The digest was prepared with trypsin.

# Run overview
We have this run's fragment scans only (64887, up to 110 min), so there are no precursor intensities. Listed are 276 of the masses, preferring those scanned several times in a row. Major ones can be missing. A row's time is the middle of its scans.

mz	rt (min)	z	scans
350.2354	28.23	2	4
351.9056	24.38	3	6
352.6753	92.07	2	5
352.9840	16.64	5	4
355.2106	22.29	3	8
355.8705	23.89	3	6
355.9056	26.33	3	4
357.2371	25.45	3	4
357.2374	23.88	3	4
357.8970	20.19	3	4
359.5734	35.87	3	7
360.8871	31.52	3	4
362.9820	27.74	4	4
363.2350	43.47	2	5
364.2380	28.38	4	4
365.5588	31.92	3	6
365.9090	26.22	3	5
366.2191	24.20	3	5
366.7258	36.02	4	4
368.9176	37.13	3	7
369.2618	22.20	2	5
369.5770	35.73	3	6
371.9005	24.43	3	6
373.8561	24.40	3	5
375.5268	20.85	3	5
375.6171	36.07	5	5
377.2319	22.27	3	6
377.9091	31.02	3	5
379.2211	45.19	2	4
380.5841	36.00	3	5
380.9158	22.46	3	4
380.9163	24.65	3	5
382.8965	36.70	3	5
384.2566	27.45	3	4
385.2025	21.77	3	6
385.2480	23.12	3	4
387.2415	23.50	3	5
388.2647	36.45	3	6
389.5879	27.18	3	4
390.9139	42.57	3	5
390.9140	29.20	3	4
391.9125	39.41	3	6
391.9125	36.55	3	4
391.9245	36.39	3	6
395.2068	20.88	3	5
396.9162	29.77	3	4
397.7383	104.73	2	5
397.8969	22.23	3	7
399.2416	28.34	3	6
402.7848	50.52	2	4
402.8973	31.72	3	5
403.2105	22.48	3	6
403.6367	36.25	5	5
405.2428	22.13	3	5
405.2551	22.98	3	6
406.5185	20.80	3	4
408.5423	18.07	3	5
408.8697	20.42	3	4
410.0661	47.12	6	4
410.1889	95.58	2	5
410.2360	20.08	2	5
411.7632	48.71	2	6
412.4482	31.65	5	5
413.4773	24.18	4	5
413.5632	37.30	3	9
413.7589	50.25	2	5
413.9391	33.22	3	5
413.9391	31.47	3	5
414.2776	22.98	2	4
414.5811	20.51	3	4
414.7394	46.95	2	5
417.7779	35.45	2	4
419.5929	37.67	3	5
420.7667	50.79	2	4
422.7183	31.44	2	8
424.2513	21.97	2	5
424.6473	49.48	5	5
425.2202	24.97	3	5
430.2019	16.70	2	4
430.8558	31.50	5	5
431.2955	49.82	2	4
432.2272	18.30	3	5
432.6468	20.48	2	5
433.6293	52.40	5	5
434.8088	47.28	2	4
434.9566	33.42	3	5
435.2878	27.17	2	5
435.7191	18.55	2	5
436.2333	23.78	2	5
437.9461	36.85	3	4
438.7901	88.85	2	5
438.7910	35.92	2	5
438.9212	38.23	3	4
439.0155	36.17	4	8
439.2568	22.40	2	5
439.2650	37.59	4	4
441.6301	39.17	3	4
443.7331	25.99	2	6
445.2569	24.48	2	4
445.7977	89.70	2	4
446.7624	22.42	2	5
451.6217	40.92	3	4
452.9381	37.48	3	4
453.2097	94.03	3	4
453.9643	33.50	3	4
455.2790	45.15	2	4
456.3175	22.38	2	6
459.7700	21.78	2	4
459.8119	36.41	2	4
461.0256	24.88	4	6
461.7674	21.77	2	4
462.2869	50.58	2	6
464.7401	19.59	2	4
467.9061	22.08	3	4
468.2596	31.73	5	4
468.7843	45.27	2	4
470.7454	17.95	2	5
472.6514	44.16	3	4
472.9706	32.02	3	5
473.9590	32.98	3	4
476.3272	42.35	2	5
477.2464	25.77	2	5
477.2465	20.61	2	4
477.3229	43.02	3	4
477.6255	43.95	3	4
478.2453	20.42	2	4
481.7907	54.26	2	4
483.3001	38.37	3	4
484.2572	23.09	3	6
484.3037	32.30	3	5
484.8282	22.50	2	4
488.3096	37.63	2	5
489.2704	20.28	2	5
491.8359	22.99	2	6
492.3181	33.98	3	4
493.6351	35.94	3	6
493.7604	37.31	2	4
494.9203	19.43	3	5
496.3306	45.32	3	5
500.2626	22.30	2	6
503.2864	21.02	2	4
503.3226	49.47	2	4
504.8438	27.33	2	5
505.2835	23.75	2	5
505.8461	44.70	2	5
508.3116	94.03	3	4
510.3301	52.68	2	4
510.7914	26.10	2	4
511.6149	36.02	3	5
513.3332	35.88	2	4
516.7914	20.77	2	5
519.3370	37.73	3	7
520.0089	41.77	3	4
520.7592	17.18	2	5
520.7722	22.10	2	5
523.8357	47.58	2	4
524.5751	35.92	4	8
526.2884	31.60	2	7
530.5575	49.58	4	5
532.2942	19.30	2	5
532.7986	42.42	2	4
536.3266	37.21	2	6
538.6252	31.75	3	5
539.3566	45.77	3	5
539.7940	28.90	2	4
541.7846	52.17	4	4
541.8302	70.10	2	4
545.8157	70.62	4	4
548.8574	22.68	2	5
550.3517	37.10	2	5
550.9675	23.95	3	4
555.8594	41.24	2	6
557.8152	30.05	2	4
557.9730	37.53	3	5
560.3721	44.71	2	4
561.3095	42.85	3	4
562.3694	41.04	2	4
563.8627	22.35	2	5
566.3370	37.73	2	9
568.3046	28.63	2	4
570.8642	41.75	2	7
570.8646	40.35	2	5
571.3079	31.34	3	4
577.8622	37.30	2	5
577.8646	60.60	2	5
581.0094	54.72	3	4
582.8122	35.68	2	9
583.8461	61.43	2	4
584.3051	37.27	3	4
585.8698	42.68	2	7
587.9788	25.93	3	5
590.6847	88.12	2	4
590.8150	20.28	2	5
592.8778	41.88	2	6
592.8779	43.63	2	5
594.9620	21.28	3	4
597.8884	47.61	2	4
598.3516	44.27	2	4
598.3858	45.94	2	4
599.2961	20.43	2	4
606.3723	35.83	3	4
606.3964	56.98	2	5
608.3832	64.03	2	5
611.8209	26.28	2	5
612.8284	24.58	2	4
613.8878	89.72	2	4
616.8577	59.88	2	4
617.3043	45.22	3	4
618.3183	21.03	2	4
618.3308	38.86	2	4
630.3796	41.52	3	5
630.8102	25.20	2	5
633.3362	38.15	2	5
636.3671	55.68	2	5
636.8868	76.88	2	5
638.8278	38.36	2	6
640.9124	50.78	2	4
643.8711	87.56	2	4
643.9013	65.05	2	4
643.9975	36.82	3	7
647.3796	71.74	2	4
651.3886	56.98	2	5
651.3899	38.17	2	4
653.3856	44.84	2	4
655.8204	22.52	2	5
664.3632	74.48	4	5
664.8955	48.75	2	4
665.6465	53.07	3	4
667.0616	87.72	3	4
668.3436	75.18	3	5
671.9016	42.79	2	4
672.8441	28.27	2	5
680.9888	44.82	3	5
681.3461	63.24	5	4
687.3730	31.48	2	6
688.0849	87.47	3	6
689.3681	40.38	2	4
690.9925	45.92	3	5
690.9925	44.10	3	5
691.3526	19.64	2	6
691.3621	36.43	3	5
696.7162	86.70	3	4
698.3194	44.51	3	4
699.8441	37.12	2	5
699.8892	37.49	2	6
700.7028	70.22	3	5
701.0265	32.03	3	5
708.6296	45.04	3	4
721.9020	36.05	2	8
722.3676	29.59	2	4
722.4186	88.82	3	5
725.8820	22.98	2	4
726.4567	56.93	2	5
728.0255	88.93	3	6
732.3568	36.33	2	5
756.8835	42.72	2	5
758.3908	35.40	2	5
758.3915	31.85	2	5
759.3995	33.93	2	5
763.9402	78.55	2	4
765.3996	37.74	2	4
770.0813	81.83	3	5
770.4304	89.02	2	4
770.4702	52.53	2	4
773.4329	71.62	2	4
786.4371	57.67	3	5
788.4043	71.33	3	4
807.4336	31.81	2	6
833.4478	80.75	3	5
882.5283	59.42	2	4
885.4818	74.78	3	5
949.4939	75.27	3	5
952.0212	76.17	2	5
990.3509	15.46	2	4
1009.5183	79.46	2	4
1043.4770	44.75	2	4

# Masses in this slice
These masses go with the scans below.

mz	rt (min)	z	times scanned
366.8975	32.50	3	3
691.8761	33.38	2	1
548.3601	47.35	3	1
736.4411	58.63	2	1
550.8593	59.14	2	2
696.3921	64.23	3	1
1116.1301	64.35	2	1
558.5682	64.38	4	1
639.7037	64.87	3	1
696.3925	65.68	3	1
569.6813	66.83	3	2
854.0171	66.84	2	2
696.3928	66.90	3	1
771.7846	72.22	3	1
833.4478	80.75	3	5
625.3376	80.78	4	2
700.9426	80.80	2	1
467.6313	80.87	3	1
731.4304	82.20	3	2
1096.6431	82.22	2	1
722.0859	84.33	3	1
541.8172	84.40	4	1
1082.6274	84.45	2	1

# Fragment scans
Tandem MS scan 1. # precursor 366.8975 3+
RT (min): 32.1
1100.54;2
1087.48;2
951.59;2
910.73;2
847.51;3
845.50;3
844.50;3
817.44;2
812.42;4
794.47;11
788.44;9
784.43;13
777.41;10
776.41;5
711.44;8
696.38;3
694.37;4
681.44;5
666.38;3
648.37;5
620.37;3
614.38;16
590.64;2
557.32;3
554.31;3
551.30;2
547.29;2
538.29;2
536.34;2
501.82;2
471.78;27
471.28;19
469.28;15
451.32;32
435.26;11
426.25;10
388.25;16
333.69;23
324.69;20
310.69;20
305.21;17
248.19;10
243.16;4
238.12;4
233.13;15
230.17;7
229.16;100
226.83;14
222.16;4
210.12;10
Best candidate: unidentified

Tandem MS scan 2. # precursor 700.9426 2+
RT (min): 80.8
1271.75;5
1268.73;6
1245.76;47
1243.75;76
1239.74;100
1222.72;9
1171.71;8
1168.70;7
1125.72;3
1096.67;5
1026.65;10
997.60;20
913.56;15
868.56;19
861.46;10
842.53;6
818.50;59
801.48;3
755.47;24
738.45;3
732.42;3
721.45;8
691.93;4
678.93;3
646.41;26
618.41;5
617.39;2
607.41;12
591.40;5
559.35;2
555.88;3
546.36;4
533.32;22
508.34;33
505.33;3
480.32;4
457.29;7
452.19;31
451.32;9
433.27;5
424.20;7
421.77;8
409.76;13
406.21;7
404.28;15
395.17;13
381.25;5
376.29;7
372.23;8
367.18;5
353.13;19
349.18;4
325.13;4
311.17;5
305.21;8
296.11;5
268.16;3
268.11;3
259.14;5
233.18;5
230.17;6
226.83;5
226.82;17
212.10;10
Best candidate: (tmtpro)-VEIPVALVTR
Assignment confidence: possible, 50%
Not ruled out: (tmtpro)-VELPVALVTR, possible, 50%
The sequence fits with Ile and with Leu.
Peaks accounted for (best match): 559.35 [y5], 755.47 [y7], 868.56 [y8], 997.60 [y9], 404.28 [b1], 533.32 [b2], 646.41 [b3], 842.53 [b5], 913.56 [b6], 1026.65 [b7], 1125.72 [b8], 259.14 [y2-NH3], 738.45 [y7-NH3], 376.29 [a1], 505.33 [a2], 618.41 [a3], 691.93 [p-H2O^2], 268.16 [PVA internal], 381.25 [IPVA internal], 480.32 [PVALV internal], 305.21 [tag ion]

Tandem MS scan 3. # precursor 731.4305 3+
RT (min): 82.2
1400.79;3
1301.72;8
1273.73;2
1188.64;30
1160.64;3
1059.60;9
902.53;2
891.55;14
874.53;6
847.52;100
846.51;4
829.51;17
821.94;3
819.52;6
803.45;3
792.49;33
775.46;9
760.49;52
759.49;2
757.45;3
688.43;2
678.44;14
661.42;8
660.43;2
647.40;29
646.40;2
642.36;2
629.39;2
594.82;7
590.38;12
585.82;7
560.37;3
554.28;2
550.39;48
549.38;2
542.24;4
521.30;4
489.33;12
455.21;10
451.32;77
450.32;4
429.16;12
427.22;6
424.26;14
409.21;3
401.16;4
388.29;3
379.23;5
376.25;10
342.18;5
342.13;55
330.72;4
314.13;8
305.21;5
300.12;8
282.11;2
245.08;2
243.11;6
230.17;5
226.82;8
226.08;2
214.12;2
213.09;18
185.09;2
Best candidate: (tmtpro)-ALTGLSPDEIVNQVK(tmtpro)
Assignment confidence: confident, 99%
Peaks accounted for: 451.32 [y1], 550.39 [y2], 678.44 [y3], 792.49 [y4], 891.55 [y5], 376.25 [b1], 489.33 [b2], 590.38 [b3], 647.40 [b4], 760.49 [b5], 847.52 [b6], 1059.60 [b8], 1188.64 [b9], 1301.72 [b10], 1400.79 [b11], 660.43 [y3-H2O], 661.42 [y3-NH3], 775.46 [y4-NH3], 874.53 [y5-NH3], 629.39 [b4-H2O], 829.51 [b6-H2O], 819.52 [a6], 1160.64 [a9], 1273.73 [a10], 185.09 [SP internal], 213.09 [PD internal], 214.12 [VN internal], 243.11 [NQ internal], 245.08 [DE internal], 282.11 [SPD-H2O internal], 300.12 [SPD internal], 342.13 [PDE internal], 342.18 [VNQ internal], 429.16 [SPDE internal], 455.21 [PDEI internal], 554.28 [PDEIV internal], 305.21 [tag ion]

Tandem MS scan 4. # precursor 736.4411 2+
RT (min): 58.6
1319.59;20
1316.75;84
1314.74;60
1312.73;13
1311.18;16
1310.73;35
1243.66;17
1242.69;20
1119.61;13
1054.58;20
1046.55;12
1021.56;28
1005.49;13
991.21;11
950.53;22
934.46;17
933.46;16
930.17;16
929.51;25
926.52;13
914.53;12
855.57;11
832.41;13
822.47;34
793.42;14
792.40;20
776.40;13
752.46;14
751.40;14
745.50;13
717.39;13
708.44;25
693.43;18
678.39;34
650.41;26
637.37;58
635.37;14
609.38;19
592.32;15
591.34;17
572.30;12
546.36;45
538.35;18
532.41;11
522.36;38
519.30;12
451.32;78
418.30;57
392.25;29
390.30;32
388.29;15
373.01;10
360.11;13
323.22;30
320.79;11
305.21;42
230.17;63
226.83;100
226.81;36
Best candidate: (tmtpro)-IQFEQAK(tmtpro)
Assignment confidence: confident, 99%
Peaks accounted for: 451.32 [y1], 522.36 [y2], 650.41 [y3], 926.52 [y5], 1054.58 [y6], 418.30 [b1], 546.36 [b2], 693.43 [b3], 822.47 [b4], 950.53 [b5], 1021.56 [b6], 390.30 [a1], 305.21 [tag ion]

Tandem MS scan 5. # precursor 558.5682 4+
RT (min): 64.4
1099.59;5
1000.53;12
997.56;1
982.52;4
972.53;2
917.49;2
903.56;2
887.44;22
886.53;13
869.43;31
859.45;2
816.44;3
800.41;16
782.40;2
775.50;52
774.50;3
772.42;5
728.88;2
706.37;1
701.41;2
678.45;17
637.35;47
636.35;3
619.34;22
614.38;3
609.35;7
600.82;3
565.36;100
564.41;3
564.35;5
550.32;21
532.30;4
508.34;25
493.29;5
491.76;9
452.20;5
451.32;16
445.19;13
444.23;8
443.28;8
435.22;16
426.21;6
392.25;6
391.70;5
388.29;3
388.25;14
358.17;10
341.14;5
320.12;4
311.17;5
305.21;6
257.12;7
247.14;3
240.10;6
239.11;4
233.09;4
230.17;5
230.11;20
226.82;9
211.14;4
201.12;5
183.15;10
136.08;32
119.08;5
Best candidate: (tmtpro)-STGSYSLVTQQPLGGK(tmtpro)
Assignment confidence: confident, 99%
Peaks accounted for: 451.32 [y1], 508.34 [y2], 565.36 [y3], 678.45 [y4], 775.50 [y5], 388.25 [y5^2], 903.56 [y6], 392.25 [b1], 493.29 [b2], 550.32 [b3], 637.35 [b4], 800.41 [b5], 887.44 [b6], 1000.53 [b7], 1099.59 [b8], 886.53 [y6-NH3], 532.30 [b3-H2O], 619.34 [b4-H2O], 782.40 [b5-H2O], 869.43 [b6-H2O], 982.52 [b7-H2O], 609.35 [a4], 772.42 [a5], 859.45 [a6], 972.53 [a7], 183.15 [PL-CO internal], 201.12 [SL internal], 211.14 [PL internal], 230.11 [TQ internal], 257.12 [QQ internal], 358.17 [TQQ internal], 136.08 [imm(Y)], 305.21 [tag ion]

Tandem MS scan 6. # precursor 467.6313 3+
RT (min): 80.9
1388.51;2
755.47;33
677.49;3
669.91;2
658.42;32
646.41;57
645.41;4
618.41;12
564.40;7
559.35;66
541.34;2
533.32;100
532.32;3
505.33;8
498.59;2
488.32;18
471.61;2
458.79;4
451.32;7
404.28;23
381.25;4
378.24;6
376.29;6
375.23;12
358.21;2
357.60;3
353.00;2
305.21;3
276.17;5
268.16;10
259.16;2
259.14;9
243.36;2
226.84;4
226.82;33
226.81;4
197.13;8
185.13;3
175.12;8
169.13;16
Best candidate: (tmtpro)-VEIPVALVTR
Assignment confidence: possible, 50%
Not ruled out: (tmtpro)-VELPVALVTR, possible, 50%
The sequence fits with Ile and with Leu.
Peaks accounted for (best match): 175.12 [y1], 276.17 [y2], 375.23 [y3], 488.32 [y4], 559.35 [y5], 658.42 [y6], 755.47 [y7], 378.24 [y7^2], 404.28 [b1], 533.32 [b2], 646.41 [b3], 259.14 [y2-NH3], 358.21 [y3-NH3], 541.34 [y5-H2O], 376.29 [a1], 505.33 [a2], 618.41 [a3], 169.13 [PV-CO internal], 185.13 [AL internal], 197.13 [PV internal], 268.16 [PVA internal], 381.25 [IPVA internal], 305.21 [tag ion]

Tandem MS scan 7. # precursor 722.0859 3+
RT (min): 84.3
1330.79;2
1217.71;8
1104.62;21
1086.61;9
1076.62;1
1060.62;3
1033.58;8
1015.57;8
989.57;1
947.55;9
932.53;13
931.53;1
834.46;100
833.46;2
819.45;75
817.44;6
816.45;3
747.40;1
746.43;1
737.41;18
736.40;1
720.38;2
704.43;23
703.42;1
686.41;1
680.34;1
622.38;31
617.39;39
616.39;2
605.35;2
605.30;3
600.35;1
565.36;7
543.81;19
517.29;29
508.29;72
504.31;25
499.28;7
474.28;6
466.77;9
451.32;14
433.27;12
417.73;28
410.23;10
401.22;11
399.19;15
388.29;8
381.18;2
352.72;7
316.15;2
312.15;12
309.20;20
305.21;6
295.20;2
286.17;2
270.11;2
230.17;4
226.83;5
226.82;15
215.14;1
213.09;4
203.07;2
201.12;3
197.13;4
Best candidate: (tmtpro)-QALSDITAILPDGNK(tmtpro)
Assignment confidence: confident, 99%
Peaks accounted for: 451.32 [y1], 565.36 [y2], 622.38 [y3], 737.41 [y4], 834.46 [y5], 417.73 [y5^2], 947.55 [y6], 474.28 [y6^2], 433.27 [b1], 504.31 [b2], 617.39 [b3], 704.43 [b4], 819.45 [b5], 932.53 [b6], 1033.58 [b7], 1104.62 [b8], 1217.71 [b9], 1330.79 [b10], 605.35 [y3-NH3], 720.38 [y4-NH3], 816.45 [y5-H2O], 817.44 [y5-NH3], 686.41 [b4-H2O], 1015.57 [b7-H2O], 1086.61 [b8-H2O], 1076.62 [a8], 197.13 [IT-H2O internal], 201.12 [LS internal], 203.07 [SD internal], 213.09 [PD internal], 215.14 [IT internal], 270.11 [PDG internal], 286.17 [ITA internal], 316.15 [LSD internal], 305.21 [tag ion]

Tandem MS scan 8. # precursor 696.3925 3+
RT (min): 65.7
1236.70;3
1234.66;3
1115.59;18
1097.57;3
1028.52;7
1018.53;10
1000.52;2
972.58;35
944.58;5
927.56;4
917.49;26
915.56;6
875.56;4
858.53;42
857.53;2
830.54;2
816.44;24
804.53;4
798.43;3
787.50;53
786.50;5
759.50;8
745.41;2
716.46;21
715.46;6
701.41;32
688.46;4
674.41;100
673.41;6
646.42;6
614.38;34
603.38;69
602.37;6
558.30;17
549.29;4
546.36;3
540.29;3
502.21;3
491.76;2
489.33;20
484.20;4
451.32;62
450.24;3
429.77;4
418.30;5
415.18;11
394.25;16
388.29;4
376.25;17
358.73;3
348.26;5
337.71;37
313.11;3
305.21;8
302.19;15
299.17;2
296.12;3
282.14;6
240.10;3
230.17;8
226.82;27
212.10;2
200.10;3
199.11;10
Best candidate: (tmtpro)-AINALANPTTN(deam)SYK(tmtpro)
Assignment confidence: confident, 99%
Peaks accounted for: 451.32 [y1], 614.38 [y2], 701.41 [y3], 816.44 [y4], 917.49 [y5], 1018.53 [y6], 1115.59 [y7], 558.30 [y7^2], 376.25 [b1], 489.33 [b2], 603.38 [b3], 674.41 [b4], 787.50 [b5], 858.53 [b6], 972.58 [b7], 798.43 [y4-H2O], 450.24 [y5-H2O^2], 1000.52 [y6-H2O], 1097.57 [y7-H2O], 549.29 [y7-H2O^2], 348.26 [a1], 646.42 [a4], 759.50 [a5], 830.54 [a6], 944.58 [a7], 199.11 [PT internal], 212.10 [NP internal], 299.17 [INA internal], 415.18 [PTTN(deam) internal], 502.21 [PTTN(deam)S internal], 305.21 [tag ion]

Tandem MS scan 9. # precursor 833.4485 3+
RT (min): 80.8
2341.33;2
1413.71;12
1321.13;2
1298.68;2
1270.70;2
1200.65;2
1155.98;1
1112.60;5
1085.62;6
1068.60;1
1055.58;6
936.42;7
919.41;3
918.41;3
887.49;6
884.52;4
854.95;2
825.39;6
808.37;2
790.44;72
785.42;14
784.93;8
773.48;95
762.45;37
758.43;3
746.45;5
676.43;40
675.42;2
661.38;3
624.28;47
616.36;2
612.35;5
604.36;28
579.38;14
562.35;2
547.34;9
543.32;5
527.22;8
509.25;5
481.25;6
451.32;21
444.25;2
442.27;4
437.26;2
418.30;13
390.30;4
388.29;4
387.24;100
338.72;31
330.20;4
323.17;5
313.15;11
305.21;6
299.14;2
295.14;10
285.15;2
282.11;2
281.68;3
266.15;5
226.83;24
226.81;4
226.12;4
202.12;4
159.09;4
Best candidate: (tmtpro)-IEGWPPAGWDPSQPPQK(tmtpro)
Assignment confidence: confident, 99%
Peaks accounted for: 451.32 [y1], 579.38 [y2], 676.43 [y3], 338.72 [y3^2], 773.48 [y4], 387.24 [y4^2], 1085.62 [y7], 543.32 [y7^2], 1200.65 [y8], 854.95 [y13^2], 418.30 [b1], 547.34 [b2], 604.36 [b3], 790.44 [b4], 887.49 [b5], 1055.58 [b7], 1112.60 [b8], 1298.68 [b9], 1413.71 [b10], 562.35 [y2-NH3], 281.68 [y2-NH3^2], 330.20 [y3-NH3^2], 884.52 [y5-NH3], 1068.60 [y7-NH3], 390.30 [a1], 762.45 [a4], 226.12 [QP internal], 266.15 [PPA internal], 295.14 [PSQ-H2O internal], 313.15 [PSQ internal], 323.17 [QPP internal], 509.25 [PPAGW internal], 527.22 [PAGWD internal], 624.28 [PPAGWD internal], 159.09 [imm(W)], 305.21 [tag ion]

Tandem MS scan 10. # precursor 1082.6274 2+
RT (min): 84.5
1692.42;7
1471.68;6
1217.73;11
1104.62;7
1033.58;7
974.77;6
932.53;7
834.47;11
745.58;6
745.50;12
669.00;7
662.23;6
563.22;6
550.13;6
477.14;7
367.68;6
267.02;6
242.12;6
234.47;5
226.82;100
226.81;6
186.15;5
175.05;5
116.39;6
Same neutral mass as scan 7, in a different charge state and at about the same time. The peaks in common include scan 7's b6, b7, b8, b9 and y5.
Best candidate: (tmtpro)-QALSDITAILPDGNK(tmtpro)
Assignment confidence: probable, 90%
Peaks accounted for: 834.47 [y5], 932.53 [b6], 1033.58 [b7], 1104.62 [b8], 1217.73 [b9]

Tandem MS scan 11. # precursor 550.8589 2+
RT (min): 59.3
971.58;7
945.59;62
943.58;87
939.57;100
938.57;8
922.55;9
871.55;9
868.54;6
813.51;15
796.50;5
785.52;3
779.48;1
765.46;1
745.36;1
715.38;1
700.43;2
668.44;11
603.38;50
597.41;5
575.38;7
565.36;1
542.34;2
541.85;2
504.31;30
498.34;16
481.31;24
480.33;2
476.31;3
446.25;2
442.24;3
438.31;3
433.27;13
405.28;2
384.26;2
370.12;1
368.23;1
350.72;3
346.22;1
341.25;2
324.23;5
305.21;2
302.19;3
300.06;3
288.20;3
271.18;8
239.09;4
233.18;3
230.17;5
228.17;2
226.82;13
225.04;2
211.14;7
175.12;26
Best candidate: (tmtpro)-QAVPLLR
Assignment confidence: confident, 99%
Peaks accounted for: 175.12 [y1], 288.20 [y2], 498.34 [y4], 597.41 [y5], 668.44 [y6], 433.27 [b1], 504.31 [b2], 603.38 [b3], 700.43 [b4], 813.51 [b5], 271.18 [y2-NH3], 384.26 [y3-NH3], 480.33 [y4-H2O], 481.31 [y4-NH3], 405.28 [a1], 476.31 [a2], 575.38 [a3], 785.52 [a5], 541.85 [p-H2O^2], 542.34 [p-NH3^2], 324.23 [PLL internal], 305.21 [tag ion]

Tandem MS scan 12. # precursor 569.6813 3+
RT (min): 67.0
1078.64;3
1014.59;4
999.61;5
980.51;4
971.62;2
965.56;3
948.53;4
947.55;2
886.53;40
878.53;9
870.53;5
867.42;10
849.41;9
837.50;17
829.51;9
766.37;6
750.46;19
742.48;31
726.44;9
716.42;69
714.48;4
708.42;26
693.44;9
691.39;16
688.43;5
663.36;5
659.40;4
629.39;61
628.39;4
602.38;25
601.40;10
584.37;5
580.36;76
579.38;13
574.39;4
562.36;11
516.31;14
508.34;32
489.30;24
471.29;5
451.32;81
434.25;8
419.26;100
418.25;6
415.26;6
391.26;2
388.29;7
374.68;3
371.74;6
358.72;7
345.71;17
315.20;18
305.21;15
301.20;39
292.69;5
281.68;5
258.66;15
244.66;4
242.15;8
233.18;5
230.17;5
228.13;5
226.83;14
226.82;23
Best candidate: (tmtpro)-NPILQSGLEK(tmtpro)
Assignment confidence: confident, 99%
Peaks accounted for: 451.32 [y1], 580.36 [y2], 693.44 [y3], 750.46 [y4], 837.50 [y5], 965.56 [y6], 1078.64 [y7], 419.26 [b1], 516.31 [b2], 629.39 [b3], 742.48 [b4], 870.53 [b5], 1014.59 [b7], 281.68 [y2-H2O^2], 947.55 [y6-H2O], 948.53 [y6-NH3], 391.26 [a1], 601.40 [a3], 714.48 [a4], 242.15 [LQ internal], 305.21 [tag ion]

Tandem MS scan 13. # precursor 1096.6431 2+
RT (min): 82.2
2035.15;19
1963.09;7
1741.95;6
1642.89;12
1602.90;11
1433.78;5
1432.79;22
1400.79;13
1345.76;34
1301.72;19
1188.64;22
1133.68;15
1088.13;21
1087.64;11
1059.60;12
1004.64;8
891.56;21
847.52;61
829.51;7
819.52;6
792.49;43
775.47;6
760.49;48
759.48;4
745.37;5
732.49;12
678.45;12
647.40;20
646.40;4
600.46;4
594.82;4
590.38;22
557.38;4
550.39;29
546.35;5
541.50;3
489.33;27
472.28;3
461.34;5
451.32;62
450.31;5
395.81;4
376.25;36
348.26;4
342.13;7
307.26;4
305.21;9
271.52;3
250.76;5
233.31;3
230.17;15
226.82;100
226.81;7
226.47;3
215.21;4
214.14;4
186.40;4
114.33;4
Same neutral mass as scan 3, in a different charge state and at about the same time. The peaks in common include scan 3's b9, b10, b11, y1, y2, y3, y4 and y5.
Best candidate: (tmtpro)-ALTGLSPDEIVNQVK(tmtpro)
Assignment confidence: confident, 99%
Peaks accounted for: 451.32 [y1], 550.39 [y2], 678.45 [y3], 792.49 [y4], 891.56 [y5], 1004.64 [y6], 1133.68 [y7], 1345.76 [y9], 1432.79 [y10], 1602.90 [y12], 376.25 [b1], 489.33 [b2], 590.38 [b3], 647.40 [b4], 760.49 [b5], 847.52 [b6], 1059.60 [b8], 1188.64 [b9], 1301.72 [b10], 1400.79 [b11], 1642.89 [b13], 1741.95 [b14], 775.47 [y4-NH3], 829.51 [b6-H2O], 348.26 [a1], 461.34 [a2], 732.49 [a5], 819.52 [a6], 1087.64 [p-H2O^2], 1088.13 [p-NH3^2], 342.13 [PDE internal], 305.21 [tag ion]

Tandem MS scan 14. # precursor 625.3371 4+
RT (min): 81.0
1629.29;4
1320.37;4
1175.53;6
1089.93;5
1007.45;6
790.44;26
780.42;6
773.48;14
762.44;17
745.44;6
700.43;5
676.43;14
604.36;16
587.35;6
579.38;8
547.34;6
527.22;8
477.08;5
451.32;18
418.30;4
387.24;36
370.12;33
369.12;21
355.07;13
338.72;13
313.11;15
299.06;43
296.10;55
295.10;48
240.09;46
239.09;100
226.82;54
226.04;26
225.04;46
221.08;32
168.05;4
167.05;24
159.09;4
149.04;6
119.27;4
The same neutral mass as scan 9, at another charge and at about the same time. The peaks in common include that scan's b3, b4, y1, y2, y3, y3^2, y4 and y4^2.
Best candidate: (tmtpro)-IEGWPPAGWDPSQPPQK(tmtpro)
Assignment confidence: confident, 99%
Peaks accounted for: 451.32 [y1], 579.38 [y2], 676.43 [y3], 338.72 [y3^2], 773.48 [y4], 387.24 [y4^2], 418.30 [b1], 547.34 [b2], 604.36 [b3], 790.44 [b4], 762.44 [a4], 159.09 [imm(W)]

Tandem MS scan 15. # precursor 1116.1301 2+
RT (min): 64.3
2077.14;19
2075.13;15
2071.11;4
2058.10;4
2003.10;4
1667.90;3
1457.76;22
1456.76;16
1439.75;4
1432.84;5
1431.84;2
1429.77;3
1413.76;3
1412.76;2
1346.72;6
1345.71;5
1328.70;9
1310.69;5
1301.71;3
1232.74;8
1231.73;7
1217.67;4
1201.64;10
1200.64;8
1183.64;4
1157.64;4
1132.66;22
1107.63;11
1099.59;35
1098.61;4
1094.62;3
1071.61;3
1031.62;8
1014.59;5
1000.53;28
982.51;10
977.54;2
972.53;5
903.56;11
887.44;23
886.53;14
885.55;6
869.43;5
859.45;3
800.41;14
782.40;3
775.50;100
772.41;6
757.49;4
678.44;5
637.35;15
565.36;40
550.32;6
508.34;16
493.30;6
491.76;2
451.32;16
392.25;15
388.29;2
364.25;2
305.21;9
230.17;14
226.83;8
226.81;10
The same neutral mass as scan 5, at another charge and at about the same time. Recurring here: scan 5's b7, b8, y1, y2, y3, y4, y5 and y6.
Best candidate: (tmtpro)-STGSYSLVTQQPLGGK(tmtpro)
Assignment confidence: confident, 99%
Peaks accounted for: 451.32 [y1], 508.34 [y2], 565.36 [y3], 678.44 [y4], 775.50 [y5], 903.56 [y6], 1031.62 [y7], 1132.66 [y8], 1231.73 [y9], 1431.84 [y11], 392.25 [b1], 493.30 [b2], 550.32 [b3], 637.35 [b4], 800.41 [b5], 887.44 [b6], 1000.53 [b7], 1099.59 [b8], 1200.64 [b9], 1328.70 [b10], 1456.76 [b11], 886.53 [y6-NH3], 1014.59 [y7-NH3], 782.40 [b5-H2O], 869.43 [b6-H2O], 982.51 [b7-H2O], 1310.69 [b10-H2O], 364.25 [a1], 772.41 [a5], 859.45 [a6], 972.53 [a7], 1071.61 [a8], 305.21 [tag ion], 1201.64 [b9 iso1], 1232.74 [y9 iso1], 1457.76 [b11 iso1]

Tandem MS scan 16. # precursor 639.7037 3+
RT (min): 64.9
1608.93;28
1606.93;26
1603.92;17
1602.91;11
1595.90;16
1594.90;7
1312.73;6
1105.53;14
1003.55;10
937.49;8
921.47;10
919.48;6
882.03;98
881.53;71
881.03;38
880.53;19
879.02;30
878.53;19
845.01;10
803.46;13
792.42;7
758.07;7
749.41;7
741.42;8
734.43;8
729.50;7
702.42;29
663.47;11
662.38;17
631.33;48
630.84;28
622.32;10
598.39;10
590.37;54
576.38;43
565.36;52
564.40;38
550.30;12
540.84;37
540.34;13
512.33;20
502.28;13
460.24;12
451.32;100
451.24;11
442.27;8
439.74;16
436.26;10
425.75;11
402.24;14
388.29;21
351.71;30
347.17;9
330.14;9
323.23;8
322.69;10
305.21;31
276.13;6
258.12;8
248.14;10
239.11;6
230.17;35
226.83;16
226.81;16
Best candidate: (tmtpro)-NATASTSLGM(ox)VLK(tmtpro)
Assignment confidence: probable, 90%
Peaks accounted for: 451.32 [y1], 564.40 [y2], 663.47 [y3], 662.38 [b4], 749.41 [b5], 937.49 [b7], 919.48 [b7-H2O], 305.21 [tag ion]

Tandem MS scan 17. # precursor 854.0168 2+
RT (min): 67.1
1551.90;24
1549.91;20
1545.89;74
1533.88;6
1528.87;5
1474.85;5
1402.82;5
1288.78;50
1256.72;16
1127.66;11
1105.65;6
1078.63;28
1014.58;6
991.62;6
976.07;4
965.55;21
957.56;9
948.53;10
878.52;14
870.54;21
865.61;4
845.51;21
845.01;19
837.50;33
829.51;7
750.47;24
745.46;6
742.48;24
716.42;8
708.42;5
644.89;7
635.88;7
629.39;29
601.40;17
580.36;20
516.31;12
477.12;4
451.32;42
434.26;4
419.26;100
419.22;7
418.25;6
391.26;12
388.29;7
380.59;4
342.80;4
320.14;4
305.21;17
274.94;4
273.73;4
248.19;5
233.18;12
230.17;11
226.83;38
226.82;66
Same neutral mass as scan 12, at another charge and at about the same time. Recurring here: scan 12's b5, b7, y1, y2, y4, y5, y6 and y7.
Best candidate: (tmtpro)-NPILQSGLEK(tmtpro)
Assignment confidence: confident, 99%
Peaks accounted for: 451.32 [y1], 580.36 [y2], 750.47 [y4], 837.50 [y5], 965.55 [y6], 1078.63 [y7], 1288.78 [y9], 644.89 [y9^2], 419.26 [b1], 516.31 [b2], 629.39 [b3], 742.48 [b4], 870.54 [b5], 957.56 [b6], 1014.58 [b7], 1256.72 [b9], 948.53 [y6-NH3], 635.88 [y9-H2O^2], 391.26 [a1], 601.40 [a3], 845.01 [p-H2O^2], 845.51 [p-NH3^2], 305.21 [tag ion]

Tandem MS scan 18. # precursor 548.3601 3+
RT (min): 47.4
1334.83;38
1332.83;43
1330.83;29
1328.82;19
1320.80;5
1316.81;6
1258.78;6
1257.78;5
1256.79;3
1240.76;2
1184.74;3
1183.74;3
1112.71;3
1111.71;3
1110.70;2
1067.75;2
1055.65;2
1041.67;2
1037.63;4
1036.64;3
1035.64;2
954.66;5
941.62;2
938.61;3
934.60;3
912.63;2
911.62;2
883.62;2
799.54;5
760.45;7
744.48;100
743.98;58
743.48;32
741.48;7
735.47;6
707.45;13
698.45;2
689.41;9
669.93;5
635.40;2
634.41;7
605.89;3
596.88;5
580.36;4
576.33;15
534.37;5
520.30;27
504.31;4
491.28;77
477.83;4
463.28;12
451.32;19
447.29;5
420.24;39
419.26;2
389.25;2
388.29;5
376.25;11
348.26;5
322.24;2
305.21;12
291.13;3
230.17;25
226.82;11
Best candidate: (tmtpro)-AAELAK(tmtpro)K(tmtpro)
Assignment confidence: possible, 55%
Not ruled out: (tmtpro)-AAEIAK(tmtpro)K(tmtpro), unlikely, 35%
The sequence fits with Ile and with Leu.
Peaks accounted for (best match): 451.32 [y1], 883.62 [y2], 954.66 [y3], 477.83 [y3^2], 1067.75 [y4], 534.37 [y4^2], 634.41 [y6^2], 376.25 [b1], 447.29 [b2], 576.33 [b3], 689.41 [b4], 760.45 [b5], 596.88 [b6^2], 348.26 [a1], 305.21 [tag ion]

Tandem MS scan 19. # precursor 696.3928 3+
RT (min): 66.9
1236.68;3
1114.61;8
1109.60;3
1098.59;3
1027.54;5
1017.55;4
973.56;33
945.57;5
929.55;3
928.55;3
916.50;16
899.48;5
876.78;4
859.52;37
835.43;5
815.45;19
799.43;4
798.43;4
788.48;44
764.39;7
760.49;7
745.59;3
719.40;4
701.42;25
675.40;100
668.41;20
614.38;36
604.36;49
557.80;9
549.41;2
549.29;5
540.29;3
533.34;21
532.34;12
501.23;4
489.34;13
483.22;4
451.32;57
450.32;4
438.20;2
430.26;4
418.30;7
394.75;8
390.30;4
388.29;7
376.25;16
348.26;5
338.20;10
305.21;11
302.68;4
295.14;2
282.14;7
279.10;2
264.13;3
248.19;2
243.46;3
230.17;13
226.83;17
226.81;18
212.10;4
Same precursor as scan 8. A modification may sit on another residue here, which would move the fragments between the two sites. Recurring here: scan 8's b1, b2, y1, y2 and y3.
Best candidate: (tmtpro)-AIN(deam)ALANPTTNSYK(tmtpro)
Assignment confidence: confident, 99%
Peaks accounted for: 451.32 [y1], 614.38 [y2], 701.42 [y3], 815.45 [y4], 916.50 [y5], 1017.55 [y6], 1114.61 [y7], 557.80 [y7^2], 376.25 [b1], 489.34 [b2], 604.36 [b3], 675.40 [b4], 788.48 [b5], 859.52 [b6], 973.56 [b7], 798.43 [y4-NH3], 899.48 [y5-NH3], 549.29 [y7-NH3^2], 348.26 [a1], 760.49 [a5], 945.57 [a7], 212.10 [NP internal], 501.23 [PTTNS internal], 305.21 [tag ion], 799.43 [y4-NH3 iso1]

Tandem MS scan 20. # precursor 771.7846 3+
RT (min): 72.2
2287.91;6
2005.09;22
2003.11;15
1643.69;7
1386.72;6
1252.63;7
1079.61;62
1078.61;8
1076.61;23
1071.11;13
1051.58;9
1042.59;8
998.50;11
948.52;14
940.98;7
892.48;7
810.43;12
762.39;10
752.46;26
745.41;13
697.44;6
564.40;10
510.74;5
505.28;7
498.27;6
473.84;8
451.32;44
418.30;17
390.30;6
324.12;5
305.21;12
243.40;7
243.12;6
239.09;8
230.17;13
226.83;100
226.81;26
Best candidate: (tmtpro)-LYNDAGISNDRILIK(tmtpro)
Assignment confidence: confident, 99%
Peaks accounted for: 451.32 [y1], 564.40 [y2], 473.84 [y5^2], 752.46 [y11^2], 948.52 [y14^2], 418.30 [b1], 810.43 [b4], 1051.58 [b7], 1252.63 [b9], 762.39 [b11^2], 390.30 [a1], 305.21 [tag ion]

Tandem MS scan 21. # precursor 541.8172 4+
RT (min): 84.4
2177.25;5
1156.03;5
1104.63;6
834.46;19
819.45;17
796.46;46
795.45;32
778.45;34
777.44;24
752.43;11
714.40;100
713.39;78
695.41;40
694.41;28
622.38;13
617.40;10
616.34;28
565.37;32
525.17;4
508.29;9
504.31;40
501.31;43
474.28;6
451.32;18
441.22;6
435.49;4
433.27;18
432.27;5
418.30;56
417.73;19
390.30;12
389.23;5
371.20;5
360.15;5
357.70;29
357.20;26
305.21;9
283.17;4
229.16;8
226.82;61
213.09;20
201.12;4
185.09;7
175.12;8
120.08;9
Same neutral mass as scan 7, in a different charge state and at about the same time. The peaks in common include scan 7's b5, b8, y1, y2, y3, y5, y5^2 and y6^2.
Best candidate: (tmtpro)-QALSDITAILPDGNK(tmtpro)
Assignment confidence: confident, 99%
Peaks accounted for: 451.32 [y1], 565.37 [y2], 622.38 [y3], 834.46 [y5], 417.73 [y5^2], 474.28 [y6^2], 433.27 [b1], 504.31 [b2], 617.40 [b3], 819.45 [b5], 1104.63 [b8], 305.21 [tag ion]

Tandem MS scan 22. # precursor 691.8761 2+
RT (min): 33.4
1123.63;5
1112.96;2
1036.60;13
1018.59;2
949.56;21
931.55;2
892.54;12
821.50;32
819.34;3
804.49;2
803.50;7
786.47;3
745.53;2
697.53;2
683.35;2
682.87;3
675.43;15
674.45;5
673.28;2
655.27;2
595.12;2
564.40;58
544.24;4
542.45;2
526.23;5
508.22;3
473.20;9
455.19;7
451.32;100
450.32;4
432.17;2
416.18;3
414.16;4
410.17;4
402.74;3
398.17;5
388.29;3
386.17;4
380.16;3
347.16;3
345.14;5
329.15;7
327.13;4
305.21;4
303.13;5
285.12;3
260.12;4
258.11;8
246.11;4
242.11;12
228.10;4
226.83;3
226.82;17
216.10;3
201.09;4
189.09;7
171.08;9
Best candidate: TSASSGAEQIK(tmtpro)
Assignment confidence: confident, 99%
Peaks accounted for: 451.32 [y1], 564.40 [y2], 821.50 [y4], 892.54 [y5], 949.56 [y6], 1036.60 [y7], 1123.63 [y8], 189.09 [b2], 260.12 [b3], 347.16 [b4], 819.34 [b9], 674.45 [y3-H2O], 675.43 [y3-NH3], 803.50 [y4-H2O], 804.49 [y4-NH3], 931.55 [y6-H2O], 1018.59 [y7-H2O], 171.08 [b2-H2O], 242.11 [b3-H2O], 329.15 [b4-H2O], 416.18 [b5-H2O], 473.20 [b6-H2O], 544.24 [b7-H2O], 673.28 [b8-H2O], 682.87 [p-H2O^2], 201.09 [AE internal], 216.10 [SGA internal], 228.10 [SAS-H2O internal], 246.11 [SAS internal], 258.11 [EQ internal], 303.13 [ASSG internal], 345.14 [SGAE internal], 386.17 [GAEQ internal], 305.21 [tag ion]

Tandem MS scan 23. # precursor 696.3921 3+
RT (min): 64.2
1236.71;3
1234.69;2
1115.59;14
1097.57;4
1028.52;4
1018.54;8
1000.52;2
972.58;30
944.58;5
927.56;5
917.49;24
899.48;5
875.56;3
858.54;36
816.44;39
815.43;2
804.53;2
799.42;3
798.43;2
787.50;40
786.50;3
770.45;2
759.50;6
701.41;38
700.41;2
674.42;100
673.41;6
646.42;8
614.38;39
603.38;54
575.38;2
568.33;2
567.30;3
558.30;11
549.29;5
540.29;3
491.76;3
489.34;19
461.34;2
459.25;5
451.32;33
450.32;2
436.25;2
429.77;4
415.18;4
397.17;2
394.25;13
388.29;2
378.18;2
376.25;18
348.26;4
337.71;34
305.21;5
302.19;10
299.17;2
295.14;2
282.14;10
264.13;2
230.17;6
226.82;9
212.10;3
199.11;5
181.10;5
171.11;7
Same precursor as scan 8. Shared peaks include scan 8's y1, y2, y3, y4, y5, y6, y7 and y7^2.
Best candidate: (tmtpro)-AINALANPTTN(deam)SYK(tmtpro)
Assignment confidence: confident, 99%
Peaks accounted for: 451.32 [y1], 614.38 [y2], 701.41 [y3], 816.44 [y4], 917.49 [y5], 459.25 [y5^2], 1018.54 [y6], 1115.59 [y7], 558.30 [y7^2], 376.25 [b1], 489.34 [b2], 603.38 [b3], 674.42 [b4], 787.50 [b5], 858.54 [b6], 972.58 [b7], 798.43 [y4-H2O], 799.42 [y4-NH3], 899.48 [y5-H2O], 1000.52 [y6-H2O], 1097.57 [y7-H2O], 549.29 [y7-H2O^2], 348.26 [a1], 461.34 [a2], 575.38 [a3], 646.42 [a4], 759.50 [a5], 944.58 [a7], 171.11 [PT-CO internal], 181.10 [PT-H2O internal], 199.11 [PT internal], 212.10 [NP internal], 299.17 [INA internal], 415.18 [PTTN(deam) internal], 305.21 [tag ion]

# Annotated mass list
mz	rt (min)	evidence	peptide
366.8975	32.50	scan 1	unassigned
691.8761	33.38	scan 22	TSASSGAEQIK(tmtpro)
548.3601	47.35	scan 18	(tmtpro)-AAELAK(tmtpro)K(tmtpro) (I or L uncertain)
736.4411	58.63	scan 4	(tmtpro)-IQFEQAK(tmtpro)
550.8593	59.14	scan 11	(tmtpro)-QAVPLLR
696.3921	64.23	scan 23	(tmtpro)-AINALANPTTN(deam)SYK(tmtpro)
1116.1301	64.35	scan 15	(tmtpro)-STGSYSLVTQQPLGGK(tmtpro)
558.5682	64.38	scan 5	(tmtpro)-STGSYSLVTQQPLGGK(tmtpro)
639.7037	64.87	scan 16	(tmtpro)-NATASTSLGM(ox)VLK(tmtpro)
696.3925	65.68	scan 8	(tmtpro)-AINALANPTTN(deam)SYK(tmtpro)
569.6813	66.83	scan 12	(tmtpro)-NPILQSGLEK(tmtpro)
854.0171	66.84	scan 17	(tmtpro)-NPILQSGLEK(tmtpro)
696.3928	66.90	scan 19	(tmtpro)-AIN(deam)ALANPTTNSYK(tmtpro)
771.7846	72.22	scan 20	(tmtpro)-LYNDAGISNDRILIK(tmtpro)
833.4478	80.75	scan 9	(tmtpro)-IEGWPPAGWDPSQPPQK(tmtpro)
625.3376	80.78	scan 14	(tmtpro)-IEGWPPAGWDPSQPPQK(tmtpro)
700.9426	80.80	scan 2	(tmtpro)-VEIPVALVTR (I or L uncertain)
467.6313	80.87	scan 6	(tmtpro)-VEIPVALVTR (I or L uncertain)
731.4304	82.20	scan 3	(tmtpro)-ALTGLSPDEIVNQVK(tmtpro)
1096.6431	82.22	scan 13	(tmtpro)-ALTGLSPDEIVNQVK(tmtpro)
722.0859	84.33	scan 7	(tmtpro)-QALSDITAILPDGNK(tmtpro)
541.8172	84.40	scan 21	(tmtpro)-QALSDITAILPDGNK(tmtpro)
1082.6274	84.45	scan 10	(tmtpro)-QALSDITAILPDGNK(tmtpro)